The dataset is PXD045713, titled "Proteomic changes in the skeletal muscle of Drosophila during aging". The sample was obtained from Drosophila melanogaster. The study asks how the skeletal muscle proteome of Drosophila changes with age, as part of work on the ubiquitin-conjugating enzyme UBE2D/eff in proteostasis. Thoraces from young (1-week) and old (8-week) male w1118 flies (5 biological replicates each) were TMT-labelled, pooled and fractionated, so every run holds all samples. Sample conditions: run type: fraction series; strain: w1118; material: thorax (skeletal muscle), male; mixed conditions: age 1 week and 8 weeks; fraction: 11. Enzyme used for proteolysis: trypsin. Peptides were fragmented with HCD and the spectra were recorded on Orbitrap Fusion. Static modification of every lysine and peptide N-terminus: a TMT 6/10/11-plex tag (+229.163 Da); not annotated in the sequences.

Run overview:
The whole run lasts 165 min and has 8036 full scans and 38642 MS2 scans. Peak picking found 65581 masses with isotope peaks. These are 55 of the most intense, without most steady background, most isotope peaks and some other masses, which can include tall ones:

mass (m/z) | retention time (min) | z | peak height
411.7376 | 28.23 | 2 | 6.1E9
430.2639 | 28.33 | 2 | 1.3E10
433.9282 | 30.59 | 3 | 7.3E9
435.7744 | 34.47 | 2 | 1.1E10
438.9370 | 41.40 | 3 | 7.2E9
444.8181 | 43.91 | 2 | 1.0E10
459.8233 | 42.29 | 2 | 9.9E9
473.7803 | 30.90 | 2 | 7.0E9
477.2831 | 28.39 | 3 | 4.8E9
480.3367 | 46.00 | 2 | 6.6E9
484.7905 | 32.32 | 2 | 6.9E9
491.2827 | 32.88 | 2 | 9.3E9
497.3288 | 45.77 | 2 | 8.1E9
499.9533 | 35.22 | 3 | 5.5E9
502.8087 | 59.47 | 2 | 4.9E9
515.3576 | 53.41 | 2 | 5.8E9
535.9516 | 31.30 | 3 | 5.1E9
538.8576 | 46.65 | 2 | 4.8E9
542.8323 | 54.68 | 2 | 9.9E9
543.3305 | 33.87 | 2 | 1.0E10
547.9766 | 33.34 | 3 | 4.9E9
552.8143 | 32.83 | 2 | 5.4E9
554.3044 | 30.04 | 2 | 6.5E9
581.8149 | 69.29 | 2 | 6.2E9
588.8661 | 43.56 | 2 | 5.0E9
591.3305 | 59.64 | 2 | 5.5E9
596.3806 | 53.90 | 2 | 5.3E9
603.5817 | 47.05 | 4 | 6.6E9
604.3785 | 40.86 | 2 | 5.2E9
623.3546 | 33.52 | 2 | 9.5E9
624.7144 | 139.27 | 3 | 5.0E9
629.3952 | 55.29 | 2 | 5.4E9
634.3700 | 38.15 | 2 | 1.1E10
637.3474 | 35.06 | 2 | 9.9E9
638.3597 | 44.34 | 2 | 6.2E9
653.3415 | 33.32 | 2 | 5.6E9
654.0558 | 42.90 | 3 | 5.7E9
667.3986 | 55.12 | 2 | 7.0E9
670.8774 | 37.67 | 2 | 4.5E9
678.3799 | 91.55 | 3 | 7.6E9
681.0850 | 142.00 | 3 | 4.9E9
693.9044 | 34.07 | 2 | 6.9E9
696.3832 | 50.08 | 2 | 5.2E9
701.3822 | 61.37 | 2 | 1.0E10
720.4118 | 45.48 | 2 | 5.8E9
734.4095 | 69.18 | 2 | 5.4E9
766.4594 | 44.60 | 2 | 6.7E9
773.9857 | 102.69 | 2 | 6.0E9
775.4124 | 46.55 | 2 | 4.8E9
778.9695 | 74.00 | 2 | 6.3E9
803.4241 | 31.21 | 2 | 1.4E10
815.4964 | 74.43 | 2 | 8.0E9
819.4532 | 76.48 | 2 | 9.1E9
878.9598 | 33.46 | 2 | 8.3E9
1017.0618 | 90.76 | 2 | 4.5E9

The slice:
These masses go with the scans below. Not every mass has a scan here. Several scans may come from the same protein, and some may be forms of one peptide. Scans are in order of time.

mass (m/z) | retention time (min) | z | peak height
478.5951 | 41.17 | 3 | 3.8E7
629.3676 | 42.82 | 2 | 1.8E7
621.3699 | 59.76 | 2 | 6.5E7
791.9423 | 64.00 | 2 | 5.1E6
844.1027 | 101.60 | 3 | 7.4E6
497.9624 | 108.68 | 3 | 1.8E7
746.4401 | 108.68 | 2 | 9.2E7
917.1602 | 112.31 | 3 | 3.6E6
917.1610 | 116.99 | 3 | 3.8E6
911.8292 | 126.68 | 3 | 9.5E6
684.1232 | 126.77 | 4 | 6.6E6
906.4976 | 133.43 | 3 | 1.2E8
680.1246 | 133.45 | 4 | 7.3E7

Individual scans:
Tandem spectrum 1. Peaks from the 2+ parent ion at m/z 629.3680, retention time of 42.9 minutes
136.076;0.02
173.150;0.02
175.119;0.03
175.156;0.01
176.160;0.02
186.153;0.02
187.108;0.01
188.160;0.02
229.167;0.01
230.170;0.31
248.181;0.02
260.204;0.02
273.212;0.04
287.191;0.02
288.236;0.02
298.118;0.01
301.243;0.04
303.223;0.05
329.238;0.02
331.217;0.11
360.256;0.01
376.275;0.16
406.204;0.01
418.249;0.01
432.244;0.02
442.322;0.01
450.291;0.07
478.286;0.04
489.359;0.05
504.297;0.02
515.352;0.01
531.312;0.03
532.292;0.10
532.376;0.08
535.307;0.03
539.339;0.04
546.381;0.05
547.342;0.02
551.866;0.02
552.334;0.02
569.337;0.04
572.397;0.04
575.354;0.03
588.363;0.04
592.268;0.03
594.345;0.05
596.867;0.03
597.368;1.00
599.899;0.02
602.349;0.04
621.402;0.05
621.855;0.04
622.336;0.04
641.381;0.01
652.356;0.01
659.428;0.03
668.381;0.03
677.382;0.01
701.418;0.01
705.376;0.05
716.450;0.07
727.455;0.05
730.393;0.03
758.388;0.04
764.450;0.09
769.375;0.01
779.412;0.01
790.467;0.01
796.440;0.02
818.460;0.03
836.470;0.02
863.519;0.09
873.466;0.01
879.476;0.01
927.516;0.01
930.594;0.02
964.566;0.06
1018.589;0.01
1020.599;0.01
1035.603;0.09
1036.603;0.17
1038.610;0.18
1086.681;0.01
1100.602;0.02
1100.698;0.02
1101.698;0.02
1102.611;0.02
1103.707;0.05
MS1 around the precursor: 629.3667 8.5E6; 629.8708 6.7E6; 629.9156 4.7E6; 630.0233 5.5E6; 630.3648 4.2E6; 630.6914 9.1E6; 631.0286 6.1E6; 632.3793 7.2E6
Peptide: TFGSM(+15.99)IK
Match confidence: 90%
Not ruled out: none
Assignments:
230.170	tag ion
303.223	a1
331.217	b1
376.275	y1
450.291	a2
478.286	b2
489.359	y2
535.307	b3
572.397	y3-CH4SO
594.345	a4
597.368	precursor-CH4SO^2
622.336	b4
659.428	y4-CH4SO
705.376	b5-CH4SO
716.450	y5-CH4SO
769.375	b5
818.460	b6-CH4SO
863.519	y6-CH4SO
927.516	y6

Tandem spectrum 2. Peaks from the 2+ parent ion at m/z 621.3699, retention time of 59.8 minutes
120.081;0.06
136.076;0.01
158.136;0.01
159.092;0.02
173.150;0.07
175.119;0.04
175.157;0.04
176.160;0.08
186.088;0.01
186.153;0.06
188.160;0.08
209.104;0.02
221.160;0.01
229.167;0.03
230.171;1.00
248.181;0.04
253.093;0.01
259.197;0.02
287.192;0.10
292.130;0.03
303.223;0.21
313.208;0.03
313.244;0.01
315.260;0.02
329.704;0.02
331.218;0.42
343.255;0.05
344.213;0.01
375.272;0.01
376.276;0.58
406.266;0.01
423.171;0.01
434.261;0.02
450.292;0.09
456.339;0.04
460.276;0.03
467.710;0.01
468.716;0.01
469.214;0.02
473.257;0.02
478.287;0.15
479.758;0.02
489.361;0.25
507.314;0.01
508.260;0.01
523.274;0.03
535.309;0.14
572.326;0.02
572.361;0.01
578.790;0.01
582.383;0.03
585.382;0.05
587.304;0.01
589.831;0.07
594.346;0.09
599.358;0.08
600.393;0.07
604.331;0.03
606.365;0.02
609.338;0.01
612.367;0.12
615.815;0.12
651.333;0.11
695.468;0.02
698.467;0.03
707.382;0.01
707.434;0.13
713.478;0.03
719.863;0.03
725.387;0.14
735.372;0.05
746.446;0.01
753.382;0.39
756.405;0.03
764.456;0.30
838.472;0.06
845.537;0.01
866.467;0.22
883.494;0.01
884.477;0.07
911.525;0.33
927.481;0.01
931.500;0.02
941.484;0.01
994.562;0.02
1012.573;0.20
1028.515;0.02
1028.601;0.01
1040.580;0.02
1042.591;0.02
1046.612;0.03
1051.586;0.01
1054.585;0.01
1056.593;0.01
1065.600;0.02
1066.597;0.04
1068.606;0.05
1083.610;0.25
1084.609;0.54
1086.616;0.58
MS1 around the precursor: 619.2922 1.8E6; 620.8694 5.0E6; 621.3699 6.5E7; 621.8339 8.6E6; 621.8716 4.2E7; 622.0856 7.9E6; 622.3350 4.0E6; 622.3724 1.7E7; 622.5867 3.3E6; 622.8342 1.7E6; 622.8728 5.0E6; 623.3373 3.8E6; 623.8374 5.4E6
Relative to scan 1, this peptide measures about 16.00 Da lighter. The peaks in common include that scan's b1, b2, b3, y1 and y2. Shifted by that mass: that scan's b5 to 753.382, y6 to 911.525.
Peptide: TFGSMIK
Match confidence: 95%
Not ruled out: none
Assignments:
120.081	imm(F)
230.171	tag ion
292.130	FGS internal
303.223	a1
331.218	b1
376.276	y1
423.171	FGSM internal
450.292	a2
460.276	b2-H2O
478.287	b2
489.361	y2
507.314	a3
535.309	b3
604.331	b4-H2O
612.367	precursor-H2O^2
707.434	y4
725.387	a5
735.372	b5-H2O
746.446	y5-H2O
753.382	b5
764.456	y5
838.472	a6
866.467	b6
911.525	y6

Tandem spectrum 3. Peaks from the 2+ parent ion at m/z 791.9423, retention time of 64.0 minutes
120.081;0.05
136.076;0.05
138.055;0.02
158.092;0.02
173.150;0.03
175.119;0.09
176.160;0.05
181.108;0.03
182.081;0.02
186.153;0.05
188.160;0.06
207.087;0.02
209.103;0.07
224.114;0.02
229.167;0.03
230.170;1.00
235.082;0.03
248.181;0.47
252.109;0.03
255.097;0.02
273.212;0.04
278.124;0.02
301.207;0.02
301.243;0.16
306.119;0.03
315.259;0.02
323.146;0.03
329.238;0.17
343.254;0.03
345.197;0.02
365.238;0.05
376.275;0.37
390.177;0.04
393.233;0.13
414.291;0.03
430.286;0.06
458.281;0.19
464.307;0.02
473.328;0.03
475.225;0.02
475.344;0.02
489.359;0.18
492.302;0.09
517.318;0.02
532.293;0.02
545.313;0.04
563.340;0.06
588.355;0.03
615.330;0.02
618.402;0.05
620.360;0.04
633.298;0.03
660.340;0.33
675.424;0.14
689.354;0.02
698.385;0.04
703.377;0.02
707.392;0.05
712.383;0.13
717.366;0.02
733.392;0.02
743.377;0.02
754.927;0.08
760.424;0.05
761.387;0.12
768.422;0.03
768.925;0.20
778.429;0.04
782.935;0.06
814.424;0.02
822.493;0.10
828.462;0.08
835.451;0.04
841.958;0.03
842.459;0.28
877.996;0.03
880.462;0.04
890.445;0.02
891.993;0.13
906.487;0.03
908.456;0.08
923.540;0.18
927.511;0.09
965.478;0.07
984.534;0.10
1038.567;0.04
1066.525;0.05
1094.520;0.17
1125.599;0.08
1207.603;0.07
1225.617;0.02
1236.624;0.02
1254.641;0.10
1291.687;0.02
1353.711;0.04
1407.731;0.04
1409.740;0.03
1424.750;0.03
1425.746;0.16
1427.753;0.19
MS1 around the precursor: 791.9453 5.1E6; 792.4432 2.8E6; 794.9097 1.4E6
Peptide: VESDTFGELK
Match confidence: 99%
Not ruled out: none
Assignments:
120.081	imm(F)
230.170	tag ion
301.243	a1
329.238	b1
376.275	y1
430.286	a2
458.281	b2
489.359	y2
517.318	a3
545.313	b3
618.402	y3
660.340	b4
675.424	y4
733.392	a5
743.377	b5-H2O
761.387	b5
782.935	precursor-H2O^2
822.493	y5
880.462	a6
890.445	b6-H2O
908.456	b6
923.540	y6
965.478	b7
1038.567	y7
1066.525	a8
1094.520	b8
1125.599	y8
1207.603	b9
1236.624	y9-H2O
1254.641	y9

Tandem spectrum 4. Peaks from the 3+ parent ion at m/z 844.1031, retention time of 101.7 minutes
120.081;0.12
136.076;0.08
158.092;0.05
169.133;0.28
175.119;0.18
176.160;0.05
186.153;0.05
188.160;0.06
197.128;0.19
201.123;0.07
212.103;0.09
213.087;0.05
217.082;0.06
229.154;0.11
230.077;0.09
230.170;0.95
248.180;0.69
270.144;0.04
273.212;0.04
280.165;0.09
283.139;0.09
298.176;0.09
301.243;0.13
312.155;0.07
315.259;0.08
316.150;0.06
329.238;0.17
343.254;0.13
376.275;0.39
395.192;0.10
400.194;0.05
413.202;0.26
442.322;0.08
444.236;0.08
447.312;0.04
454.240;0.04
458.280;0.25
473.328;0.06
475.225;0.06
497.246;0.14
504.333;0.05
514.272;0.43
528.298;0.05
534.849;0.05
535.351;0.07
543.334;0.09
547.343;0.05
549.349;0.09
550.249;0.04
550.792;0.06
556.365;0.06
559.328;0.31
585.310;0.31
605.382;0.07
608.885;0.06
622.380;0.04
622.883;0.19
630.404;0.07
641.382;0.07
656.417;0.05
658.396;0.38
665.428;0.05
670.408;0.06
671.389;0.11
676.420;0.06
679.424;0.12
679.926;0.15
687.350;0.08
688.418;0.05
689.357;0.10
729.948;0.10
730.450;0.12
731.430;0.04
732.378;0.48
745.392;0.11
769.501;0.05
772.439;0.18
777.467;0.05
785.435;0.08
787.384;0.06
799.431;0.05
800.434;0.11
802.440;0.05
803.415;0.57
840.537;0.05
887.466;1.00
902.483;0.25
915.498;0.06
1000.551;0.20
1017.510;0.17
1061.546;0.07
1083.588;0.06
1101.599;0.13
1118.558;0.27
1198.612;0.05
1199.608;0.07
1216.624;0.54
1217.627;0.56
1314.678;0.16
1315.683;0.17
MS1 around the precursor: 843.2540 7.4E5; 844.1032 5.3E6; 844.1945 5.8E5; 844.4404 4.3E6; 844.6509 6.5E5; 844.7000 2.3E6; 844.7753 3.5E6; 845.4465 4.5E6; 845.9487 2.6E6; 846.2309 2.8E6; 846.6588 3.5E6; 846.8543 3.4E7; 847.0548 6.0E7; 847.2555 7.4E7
Peptide: IDTVNDITDPVTDVAFAPNAGR
Match confidence: 99%
Not ruled out: none
Assignments:
120.081	imm(F)
158.092	y1-NH3
169.133	PV-CO internal
175.119	y1
197.128	PV internal
201.123	TV internal
212.103	PN internal
213.087	DP internal
217.082	DT internal
230.077	ND internal
230.170	tag ion
280.165	PVT-H2O internal
283.139	APN internal
298.176	PVT internal
312.155	DPV internal
315.259	a1
316.150	DTV internal
343.254	b1
400.194	y4-NH3
413.202	TDPV internal
458.280	b2
497.246	y5-NH3
514.272	y5
559.328	b3
585.310	y6
630.404	a4
658.396	b4
732.378	y7
772.439	b5
803.415	y8
887.466	b6
902.483	y9
1000.551	b7
1017.510	y10
1083.588	b8-H2O
1101.599	b8
1118.558	y11
1198.612	b9-H2O
1199.608	b9-NH3
1216.624	b9
1217.627	y12
1314.678	y13
1315.683	y13 iso1

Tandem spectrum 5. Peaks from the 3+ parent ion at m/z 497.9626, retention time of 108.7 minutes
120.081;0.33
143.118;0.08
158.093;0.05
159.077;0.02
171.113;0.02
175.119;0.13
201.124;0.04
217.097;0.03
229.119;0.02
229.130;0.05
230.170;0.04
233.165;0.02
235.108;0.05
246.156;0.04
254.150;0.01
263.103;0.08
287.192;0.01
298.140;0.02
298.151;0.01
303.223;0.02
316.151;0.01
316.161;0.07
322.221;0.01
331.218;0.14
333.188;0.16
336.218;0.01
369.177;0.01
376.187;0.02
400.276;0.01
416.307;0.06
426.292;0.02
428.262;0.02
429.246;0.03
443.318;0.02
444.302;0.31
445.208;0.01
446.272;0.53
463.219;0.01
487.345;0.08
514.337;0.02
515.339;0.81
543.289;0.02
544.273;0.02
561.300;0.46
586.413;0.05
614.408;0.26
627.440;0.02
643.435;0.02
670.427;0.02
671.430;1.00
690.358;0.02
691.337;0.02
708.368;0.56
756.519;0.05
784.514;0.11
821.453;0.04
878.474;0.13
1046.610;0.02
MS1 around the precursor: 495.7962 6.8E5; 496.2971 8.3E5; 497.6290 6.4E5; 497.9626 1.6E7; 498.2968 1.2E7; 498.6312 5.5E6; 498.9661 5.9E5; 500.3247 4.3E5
Peptide: TIAVGIFDLSAR
Match confidence: 99%
Not ruled out: none
Assignments:
120.081	imm(F)
143.118	AV-CO internal
158.093	y1-NH3
159.077	SA internal
171.113	AV internal
175.119	y1
201.124	LS internal
229.119	DL internal
229.130	y2-NH3
230.170	tag ion
235.108	FD-CO internal
246.156	y2
263.103	FD internal
298.140	DLS-H2O internal
303.223	a1
316.151	DLS internal
316.161	y3-NH3
331.218	b1
333.188	y3
376.187	IFD internal
416.307	a2
426.292	b2-H2O
428.262	y4-H2O
429.246	y4-NH3
444.302	b2
446.272	y4
463.219	FDLS internal
487.345	a3
515.339	b3
543.289	y5-H2O
544.273	y5-NH3
561.300	y5
586.413	a4
614.408	b4
643.435	a5
671.430	b5
690.358	y6-H2O
691.337	y6-NH3
708.368	y6
756.519	a6
784.514	b6
821.453	y7
878.474	y8
1046.610	b8

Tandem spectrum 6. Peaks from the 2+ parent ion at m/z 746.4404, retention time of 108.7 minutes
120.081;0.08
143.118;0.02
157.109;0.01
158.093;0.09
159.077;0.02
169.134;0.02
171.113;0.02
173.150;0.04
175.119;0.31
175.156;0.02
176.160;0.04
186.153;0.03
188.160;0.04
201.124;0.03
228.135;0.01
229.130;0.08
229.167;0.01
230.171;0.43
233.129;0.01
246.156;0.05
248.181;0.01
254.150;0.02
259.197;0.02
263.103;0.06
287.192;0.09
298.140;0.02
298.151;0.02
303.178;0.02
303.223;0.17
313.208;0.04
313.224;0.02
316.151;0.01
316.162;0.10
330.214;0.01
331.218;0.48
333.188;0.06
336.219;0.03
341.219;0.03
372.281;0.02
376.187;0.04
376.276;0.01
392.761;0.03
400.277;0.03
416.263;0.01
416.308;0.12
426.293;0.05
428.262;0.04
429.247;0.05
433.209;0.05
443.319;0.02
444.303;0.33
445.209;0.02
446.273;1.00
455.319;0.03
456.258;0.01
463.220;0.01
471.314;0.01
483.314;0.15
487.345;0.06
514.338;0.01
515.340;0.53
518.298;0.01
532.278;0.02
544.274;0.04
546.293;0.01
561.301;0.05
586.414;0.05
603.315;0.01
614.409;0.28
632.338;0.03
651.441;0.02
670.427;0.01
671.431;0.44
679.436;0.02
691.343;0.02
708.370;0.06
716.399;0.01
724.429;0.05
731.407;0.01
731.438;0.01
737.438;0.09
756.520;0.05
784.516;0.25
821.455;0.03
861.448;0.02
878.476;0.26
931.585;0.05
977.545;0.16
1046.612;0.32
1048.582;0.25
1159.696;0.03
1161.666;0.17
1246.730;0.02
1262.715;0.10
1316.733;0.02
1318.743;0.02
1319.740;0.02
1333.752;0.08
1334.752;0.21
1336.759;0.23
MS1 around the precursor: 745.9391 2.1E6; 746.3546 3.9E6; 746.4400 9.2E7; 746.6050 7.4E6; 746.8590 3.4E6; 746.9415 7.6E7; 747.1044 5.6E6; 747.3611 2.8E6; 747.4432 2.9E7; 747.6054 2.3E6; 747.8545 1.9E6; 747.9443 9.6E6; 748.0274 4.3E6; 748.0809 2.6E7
Same neutral mass as scan 5, at another charge and at about the same time. Shared peaks include scan 5's y1, y2, y3, y4, y5, y6, y7 and y8.
Peptide: TIAVGIFDLSAR
Match confidence: 99%
Not ruled out: none
Assignments:
120.081	imm(F)
143.118	AV-CO internal
157.109	y1-H2O
158.093	y1-NH3
159.077	SA internal
171.113	AV internal
175.119	y1
201.124	LS internal
228.135	AVG internal
229.130	y2-NH3
230.171	tag ion
246.156	y2
263.103	FD internal
298.140	DLS-H2O internal
303.223	a1
316.151	DLS internal
316.162	y3-NH3
331.218	b1
333.188	y3
341.219	IAVG internal
376.187	IFD internal
416.308	a2
426.293	b2-H2O
428.262	y4-H2O
429.247	y4-NH3
433.209	GIFD internal
444.303	b2
446.273	y4
463.220	FDLS internal
487.345	a3
515.340	b3
544.274	y5-NH3
561.301	y5
586.414	a4
614.409	b4
671.431	b5
691.343	y6-NH3
708.370	y6
737.438	precursor-H2O^2
756.520	a6
784.516	b6
821.455	y7
861.448	y8-NH3
878.476	y8
931.585	b7
977.545	y9
1046.612	b8
1048.582	y10
1159.696	b9
1161.666	y11
1246.730	b10

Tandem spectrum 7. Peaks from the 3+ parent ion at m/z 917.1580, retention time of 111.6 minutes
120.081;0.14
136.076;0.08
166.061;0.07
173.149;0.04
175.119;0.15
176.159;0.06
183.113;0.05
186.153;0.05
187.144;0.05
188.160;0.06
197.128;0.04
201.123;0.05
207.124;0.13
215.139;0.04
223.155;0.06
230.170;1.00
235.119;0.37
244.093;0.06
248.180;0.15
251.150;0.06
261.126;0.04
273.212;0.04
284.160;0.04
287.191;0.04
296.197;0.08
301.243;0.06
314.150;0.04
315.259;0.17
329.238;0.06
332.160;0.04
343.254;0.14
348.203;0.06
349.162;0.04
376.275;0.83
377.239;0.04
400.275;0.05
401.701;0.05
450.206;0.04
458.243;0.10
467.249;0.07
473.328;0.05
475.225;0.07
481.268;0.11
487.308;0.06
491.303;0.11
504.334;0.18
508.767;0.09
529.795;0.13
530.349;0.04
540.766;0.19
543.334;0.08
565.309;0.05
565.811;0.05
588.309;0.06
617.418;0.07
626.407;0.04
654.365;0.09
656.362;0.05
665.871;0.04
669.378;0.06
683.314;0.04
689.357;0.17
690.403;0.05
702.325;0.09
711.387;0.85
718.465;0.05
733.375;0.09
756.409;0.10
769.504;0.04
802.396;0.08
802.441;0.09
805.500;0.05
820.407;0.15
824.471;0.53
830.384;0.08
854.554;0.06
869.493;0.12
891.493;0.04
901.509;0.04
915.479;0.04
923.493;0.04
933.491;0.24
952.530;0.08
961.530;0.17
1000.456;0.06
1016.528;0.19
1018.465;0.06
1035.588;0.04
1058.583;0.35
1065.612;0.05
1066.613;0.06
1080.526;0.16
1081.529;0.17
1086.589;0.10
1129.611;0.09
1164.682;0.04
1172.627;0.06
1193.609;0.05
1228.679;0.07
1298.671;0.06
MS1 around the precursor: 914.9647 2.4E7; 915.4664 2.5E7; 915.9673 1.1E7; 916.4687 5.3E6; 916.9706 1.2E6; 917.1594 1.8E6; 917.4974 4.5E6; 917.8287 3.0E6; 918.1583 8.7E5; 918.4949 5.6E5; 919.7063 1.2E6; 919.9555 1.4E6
Peptide: IM(+15.99)NESLM(+15.99)LVTALNPHIGYDK
Match confidence: 99%
Not ruled out: none
Assignments:
136.076	imm(Y)
230.170	tag ion
315.259	a1
343.254	b1
348.203	PHI internal
349.162	NPH internal
376.275	y1
481.268	y6^2
491.303	y2
529.795	y7^2
654.365	y3
669.378	b4-CH4SO
683.314	PHIGYD internal
711.387	y4
733.375	b4
756.409	b5-CH4SO
802.396	b5-H2O
820.407	b5
824.471	y5
869.493	b6-CH4SO
915.479	b6-H2O
933.491	b6
961.530	y6
1016.528	b7-CH4SO
1058.583	y7
1080.526	b7
1081.529	b7 iso1
1129.611	b8-CH4SO
1172.627	y8
1193.609	b8
1228.679	b9-CH4SO

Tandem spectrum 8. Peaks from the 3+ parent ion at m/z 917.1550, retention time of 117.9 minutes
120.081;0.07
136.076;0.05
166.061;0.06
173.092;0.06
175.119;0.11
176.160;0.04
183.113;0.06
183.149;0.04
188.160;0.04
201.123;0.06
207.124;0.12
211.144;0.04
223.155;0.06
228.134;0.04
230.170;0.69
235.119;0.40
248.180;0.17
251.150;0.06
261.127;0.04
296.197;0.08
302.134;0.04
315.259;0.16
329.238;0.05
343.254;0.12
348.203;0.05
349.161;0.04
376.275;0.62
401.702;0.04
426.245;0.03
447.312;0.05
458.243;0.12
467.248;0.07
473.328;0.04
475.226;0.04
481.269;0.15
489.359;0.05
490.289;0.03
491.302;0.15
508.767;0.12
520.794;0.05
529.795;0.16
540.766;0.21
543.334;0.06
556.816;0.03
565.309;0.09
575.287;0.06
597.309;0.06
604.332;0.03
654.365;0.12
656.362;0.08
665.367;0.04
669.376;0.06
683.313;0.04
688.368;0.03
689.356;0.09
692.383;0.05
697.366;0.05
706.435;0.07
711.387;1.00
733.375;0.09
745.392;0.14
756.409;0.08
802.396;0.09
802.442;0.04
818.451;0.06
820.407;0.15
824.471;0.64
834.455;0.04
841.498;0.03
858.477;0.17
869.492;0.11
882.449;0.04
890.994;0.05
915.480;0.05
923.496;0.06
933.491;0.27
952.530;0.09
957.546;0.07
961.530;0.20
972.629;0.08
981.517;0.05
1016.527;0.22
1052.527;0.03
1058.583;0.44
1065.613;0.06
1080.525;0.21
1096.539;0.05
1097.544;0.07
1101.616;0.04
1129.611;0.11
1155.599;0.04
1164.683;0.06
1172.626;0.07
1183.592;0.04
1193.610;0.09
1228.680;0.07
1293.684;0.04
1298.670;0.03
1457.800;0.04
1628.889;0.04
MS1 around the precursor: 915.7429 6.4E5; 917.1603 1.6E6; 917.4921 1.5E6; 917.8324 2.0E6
The same precursor as scan 7, but 6 min later. Shared peaks include scan 7's y3, y4, y5, y6, y6^2, y7, y7^2 and y8.
Peptide: IM(+15.99)NESLM(+15.99)LVTALNPHIGYDK
Match confidence: 90%
Not ruled out: none
Assignments:
136.076	imm(Y)
173.092	TA internal
183.113	SL-H2O internal
201.123	SL internal
207.124	PH-CO internal
223.155	HI-CO internal
228.134	LN internal
230.170	tag ion
235.119	PH internal
251.150	HI internal
261.127	LM(+15.99) internal
315.259	a1
343.254	b1
348.203	PHI internal
349.161	NPH internal
376.275	y1
481.269	y6^2
490.289	b2
491.302	y2
520.794	y7-H2O^2
529.795	y7^2
604.332	b3
654.365	y3
669.376	b4-CH4SO
683.313	PHIGYD internal
711.387	y4
733.375	b4
756.409	b5-CH4SO
802.396	b5-H2O
820.407	b5
824.471	y5
869.492	b6-CH4SO
915.480	b6-H2O
933.491	b6
961.530	y6
1016.527	b7-CH4SO
1052.527	a7
1058.583	y7
1080.525	b7
1129.611	b8-CH4SO
1155.599	y8-NH3
1172.626	y8
1193.610	b8
1228.680	b9-CH4SO
1457.800	y11

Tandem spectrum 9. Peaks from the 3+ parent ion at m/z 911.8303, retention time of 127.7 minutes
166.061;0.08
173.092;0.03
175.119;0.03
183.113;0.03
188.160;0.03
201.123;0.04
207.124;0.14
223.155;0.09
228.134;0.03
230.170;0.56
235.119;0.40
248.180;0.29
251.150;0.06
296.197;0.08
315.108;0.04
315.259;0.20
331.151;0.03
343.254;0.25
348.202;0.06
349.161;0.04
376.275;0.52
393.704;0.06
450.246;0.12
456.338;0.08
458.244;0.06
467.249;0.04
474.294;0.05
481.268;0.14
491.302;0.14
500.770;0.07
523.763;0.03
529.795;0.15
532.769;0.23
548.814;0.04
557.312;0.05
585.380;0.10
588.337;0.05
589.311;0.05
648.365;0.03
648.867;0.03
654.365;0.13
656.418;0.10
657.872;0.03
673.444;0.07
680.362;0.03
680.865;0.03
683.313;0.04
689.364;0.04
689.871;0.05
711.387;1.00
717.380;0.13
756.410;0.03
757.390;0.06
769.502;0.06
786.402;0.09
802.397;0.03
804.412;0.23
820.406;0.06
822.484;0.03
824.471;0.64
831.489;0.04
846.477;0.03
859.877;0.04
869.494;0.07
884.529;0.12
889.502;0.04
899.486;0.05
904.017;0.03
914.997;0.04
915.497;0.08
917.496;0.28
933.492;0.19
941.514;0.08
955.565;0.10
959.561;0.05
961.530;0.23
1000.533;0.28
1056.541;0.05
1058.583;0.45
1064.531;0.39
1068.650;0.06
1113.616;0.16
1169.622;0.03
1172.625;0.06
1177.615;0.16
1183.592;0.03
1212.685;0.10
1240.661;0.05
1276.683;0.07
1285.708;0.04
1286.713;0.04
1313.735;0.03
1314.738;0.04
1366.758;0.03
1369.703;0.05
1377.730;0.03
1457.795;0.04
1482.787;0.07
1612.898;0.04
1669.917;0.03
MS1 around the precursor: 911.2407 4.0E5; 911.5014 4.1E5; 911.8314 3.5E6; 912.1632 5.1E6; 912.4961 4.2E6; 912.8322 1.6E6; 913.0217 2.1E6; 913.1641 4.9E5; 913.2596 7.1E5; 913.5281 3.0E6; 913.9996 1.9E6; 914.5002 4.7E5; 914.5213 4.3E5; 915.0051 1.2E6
Compared with scan 8, this peptide measures about 15.97 Da lighter. Shared peaks include that scan's y4, y5, y6, y6^2, y7, y7^2, y8 and y11. Moved by the same mass: that scan's b6 to 917.496, b7 to 1064.531, b8 to 1177.615.
Peptide: IMNESLM(+15.99)LVTALNPHIGYDK
Match confidence: 99%
Not ruled out: none
Assignments:
173.092	TA internal
183.113	SL-H2O internal
201.123	SL internal
207.124	PH-CO internal
223.155	HI-CO internal
228.134	LN internal
230.170	tag ion
235.119	PH internal
251.150	HI internal
315.259	a1
343.254	b1
348.202	PHI internal
349.161	NPH internal
376.275	y1
474.294	b2
481.268	y6^2
491.302	y2
529.795	y7^2
588.337	b3
654.365	y3
683.313	PHIGYD internal
711.387	y4
717.380	b4
786.402	b5-H2O
804.412	b5
824.471	y5
889.502	a6
899.486	b6-H2O
917.496	b6
961.530	y6
1000.533	y16-NH3^2
1058.583	y7
1064.531	b7
1113.616	b8-CH4SO
1172.625	y8
1177.615	b8
1212.685	b9-CH4SO
1276.683	b9
1285.708	y9
1286.713	y9 iso1
1313.735	b10-CH4SO
1314.738	b10-CH4SO iso1
1377.730	b10
1457.795	y11

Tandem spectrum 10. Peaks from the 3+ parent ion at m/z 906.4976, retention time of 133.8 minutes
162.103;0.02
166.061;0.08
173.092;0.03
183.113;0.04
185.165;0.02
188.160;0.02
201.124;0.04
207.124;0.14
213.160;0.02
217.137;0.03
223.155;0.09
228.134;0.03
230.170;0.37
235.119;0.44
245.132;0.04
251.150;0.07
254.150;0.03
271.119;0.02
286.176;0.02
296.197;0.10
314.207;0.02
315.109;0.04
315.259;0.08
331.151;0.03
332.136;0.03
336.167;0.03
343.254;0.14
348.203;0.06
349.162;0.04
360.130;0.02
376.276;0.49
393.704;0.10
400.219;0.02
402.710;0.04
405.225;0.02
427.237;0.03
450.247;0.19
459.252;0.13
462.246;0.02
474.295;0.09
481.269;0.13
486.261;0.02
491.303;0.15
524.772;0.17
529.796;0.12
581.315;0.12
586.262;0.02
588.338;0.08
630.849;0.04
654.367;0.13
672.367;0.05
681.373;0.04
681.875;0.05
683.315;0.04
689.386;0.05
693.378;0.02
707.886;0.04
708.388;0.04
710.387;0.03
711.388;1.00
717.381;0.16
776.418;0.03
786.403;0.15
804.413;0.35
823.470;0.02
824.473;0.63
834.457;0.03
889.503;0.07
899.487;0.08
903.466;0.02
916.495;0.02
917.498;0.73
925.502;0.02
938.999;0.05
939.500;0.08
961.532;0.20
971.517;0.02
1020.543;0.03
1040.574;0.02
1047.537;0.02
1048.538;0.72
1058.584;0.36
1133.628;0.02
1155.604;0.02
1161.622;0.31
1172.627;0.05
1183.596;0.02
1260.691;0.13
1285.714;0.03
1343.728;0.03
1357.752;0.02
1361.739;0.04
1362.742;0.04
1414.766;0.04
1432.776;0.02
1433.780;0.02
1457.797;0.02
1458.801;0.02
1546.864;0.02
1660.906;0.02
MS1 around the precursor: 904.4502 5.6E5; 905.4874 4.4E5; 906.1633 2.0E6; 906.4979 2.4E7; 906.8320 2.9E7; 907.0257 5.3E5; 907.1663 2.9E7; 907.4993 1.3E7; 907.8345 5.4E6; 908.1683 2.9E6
Compared with scan 9, this peptide measures about 16.00 Da lighter. Recurring here: scan 9's y5, y6, y6^2, y7, y7^2, y8, y9 and y11. Shifted by that mass: that scan's b7 to 1048.538, b8 to 1161.622, b9 to 1260.691, b10 to 1361.739.
Peptide: IMNESLMLVTALNPHIGYDK
Match confidence: 99%
Not ruled out: none
Assignments:
173.092	TA internal
183.113	SL-H2O internal
185.165	LV-CO internal
201.124	SL internal
207.124	PH-CO internal
213.160	LV internal
217.137	LM-CO internal
223.155	HI-CO internal
228.134	LN internal
230.170	tag ion
235.119	PH internal
245.132	LM internal
251.150	HI internal
286.176	TAL internal
296.197	LVT-H2O internal
314.207	LVT internal
315.259	a1
343.254	b1
348.203	PHI internal
349.162	NPH internal
376.276	y1
400.219	TALN internal
405.225	PHIG internal
462.246	LNPH internal
474.295	b2
481.269	y6^2
491.303	y2
529.796	y7^2
588.338	b3
654.367	y3
683.315	PHIGYD internal
689.386	a4
693.378	y4-H2O
711.388	y4
717.381	b4
776.418	a5
786.403	b5-H2O
804.413	b5
824.473	y5
889.503	a6
899.487	b6-H2O
917.498	b6
938.999	b15-NH3^2
939.500	b15-NH3^2 iso1
961.532	y6
1020.543	a7
1040.574	y7-H2O
1048.538	b7
1058.584	y7
1133.628	a8
1155.604	y8-NH3
1161.622	b8
1172.627	y8
1260.691	b9
1285.714	y9
1343.728	b10-H2O
1361.739	b10
1362.742	b10 iso1
1414.766	b11-H2O
1432.776	b11
1433.780	b11 iso1
1457.797	y11
1458.801	y11 iso1

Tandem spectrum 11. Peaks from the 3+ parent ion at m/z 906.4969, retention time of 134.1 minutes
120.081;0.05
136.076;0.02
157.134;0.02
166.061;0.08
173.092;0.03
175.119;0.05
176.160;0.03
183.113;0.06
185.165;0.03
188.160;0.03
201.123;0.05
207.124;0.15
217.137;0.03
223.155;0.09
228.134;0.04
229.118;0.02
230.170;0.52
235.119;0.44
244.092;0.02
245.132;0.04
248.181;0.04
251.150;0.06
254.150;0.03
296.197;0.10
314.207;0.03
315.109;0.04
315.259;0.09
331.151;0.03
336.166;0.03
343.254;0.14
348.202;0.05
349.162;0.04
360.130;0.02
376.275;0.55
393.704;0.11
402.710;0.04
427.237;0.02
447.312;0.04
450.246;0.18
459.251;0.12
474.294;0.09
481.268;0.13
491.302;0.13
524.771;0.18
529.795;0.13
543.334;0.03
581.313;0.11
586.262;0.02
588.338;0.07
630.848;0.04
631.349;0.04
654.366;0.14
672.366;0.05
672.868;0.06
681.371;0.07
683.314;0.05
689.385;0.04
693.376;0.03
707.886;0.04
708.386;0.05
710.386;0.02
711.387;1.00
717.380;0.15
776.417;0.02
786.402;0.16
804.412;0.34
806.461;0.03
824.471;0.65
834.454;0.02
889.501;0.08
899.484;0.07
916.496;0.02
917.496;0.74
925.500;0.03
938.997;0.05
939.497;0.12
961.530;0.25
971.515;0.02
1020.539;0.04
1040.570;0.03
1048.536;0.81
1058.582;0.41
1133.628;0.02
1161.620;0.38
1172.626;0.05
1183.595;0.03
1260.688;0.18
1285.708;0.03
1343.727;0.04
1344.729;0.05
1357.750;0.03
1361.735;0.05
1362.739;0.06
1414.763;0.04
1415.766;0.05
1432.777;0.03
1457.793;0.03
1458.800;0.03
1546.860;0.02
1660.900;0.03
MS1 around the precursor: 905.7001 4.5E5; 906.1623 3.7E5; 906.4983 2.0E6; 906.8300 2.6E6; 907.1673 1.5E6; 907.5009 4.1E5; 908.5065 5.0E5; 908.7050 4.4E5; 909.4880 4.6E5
The same precursor as scan 10 and at about the same time. Shared peaks include scan 10's y5, y6, y6^2, y7, y7^2, y8, y9 and y11.
Peptide: IMNESLMLVTALNPHIGYDK
Match confidence: 99%
Not ruled out: none
Assignments:
136.076	imm(Y)
173.092	TA internal
183.113	SL-H2O internal
201.123	SL internal
207.124	PH-CO internal
217.137	LM-CO internal
223.155	HI-CO internal
228.134	LN internal
230.170	tag ion
235.119	PH internal
244.092	NE internal
245.132	LM internal
251.150	HI internal
296.197	LVT-H2O internal
314.207	LVT internal
315.259	a1
343.254	b1
348.202	PHI internal
349.162	NPH internal
376.275	y1
474.294	b2
481.268	y6^2
491.302	y2
529.795	y7^2
588.338	b3
654.366	y3
683.314	PHIGYD internal
689.385	a4
693.376	y4-H2O
711.387	y4
717.380	b4
776.417	a5
786.402	b5-H2O
804.412	b5
806.461	y5-H2O
824.471	y5
889.501	a6
899.484	b6-H2O
917.496	b6
938.997	b15-NH3^2
961.530	y6
1020.539	a7
1040.570	y7-H2O
1048.536	b7
1058.582	y7
1133.628	a8
1161.620	b8
1172.626	y8
1260.688	b9
1285.708	y9
1343.727	b10-H2O
1344.729	b10-H2O iso1
1361.735	b10
1362.739	b10 iso1
1414.763	b11-H2O
1415.766	b11-H2O iso1
1432.777	b11
1457.793	y11
1458.800	y11 iso1

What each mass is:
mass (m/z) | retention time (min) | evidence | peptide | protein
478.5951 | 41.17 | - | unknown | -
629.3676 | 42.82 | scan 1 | TFGSM(+15.99)IK | t
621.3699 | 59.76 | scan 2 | TFGSMIK | t
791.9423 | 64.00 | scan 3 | VESDTFGELK | Fum1
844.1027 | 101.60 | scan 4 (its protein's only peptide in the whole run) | IDTVNDITDPVTDVAFAPNAGR | Nup44A (rests on one peptide)
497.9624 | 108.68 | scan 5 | TIAVGIFDLSAR | t
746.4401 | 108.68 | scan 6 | TIAVGIFDLSAR | t
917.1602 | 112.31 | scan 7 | IM(+15.99)NESLM(+15.99)LVTALNPHIGYDK | Fum1
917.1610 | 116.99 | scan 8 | IM(+15.99)NESLM(+15.99)LVTALNPHIGYDK | Fum1
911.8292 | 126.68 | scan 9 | IMNESLM(+15.99)LVTALNPHIGYDK | Fum1
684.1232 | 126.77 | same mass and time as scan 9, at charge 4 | IMNESLM(+15.99)LVTALNPHIGYDK | Fum1
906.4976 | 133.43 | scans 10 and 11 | IMNESLMLVTALNPHIGYDK | Fum1
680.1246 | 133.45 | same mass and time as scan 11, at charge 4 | IMNESLMLVTALNPHIGYDK | Fum1

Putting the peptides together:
- Scans 1, 2, 5 and 6: 2 peptides of Beta-alanyl-dopamine/carcinine hydrolase (t, Q9W369). These scans cover residues 32-38 and 353-364 of its 387 residues.
- Scans 3, 7, 8, 9, 10 and 11: 2 peptides of fumarate hydratase (Fum1, Q8SXM1). These scans cover residues 36-45 and 433-452 of its 495 residues.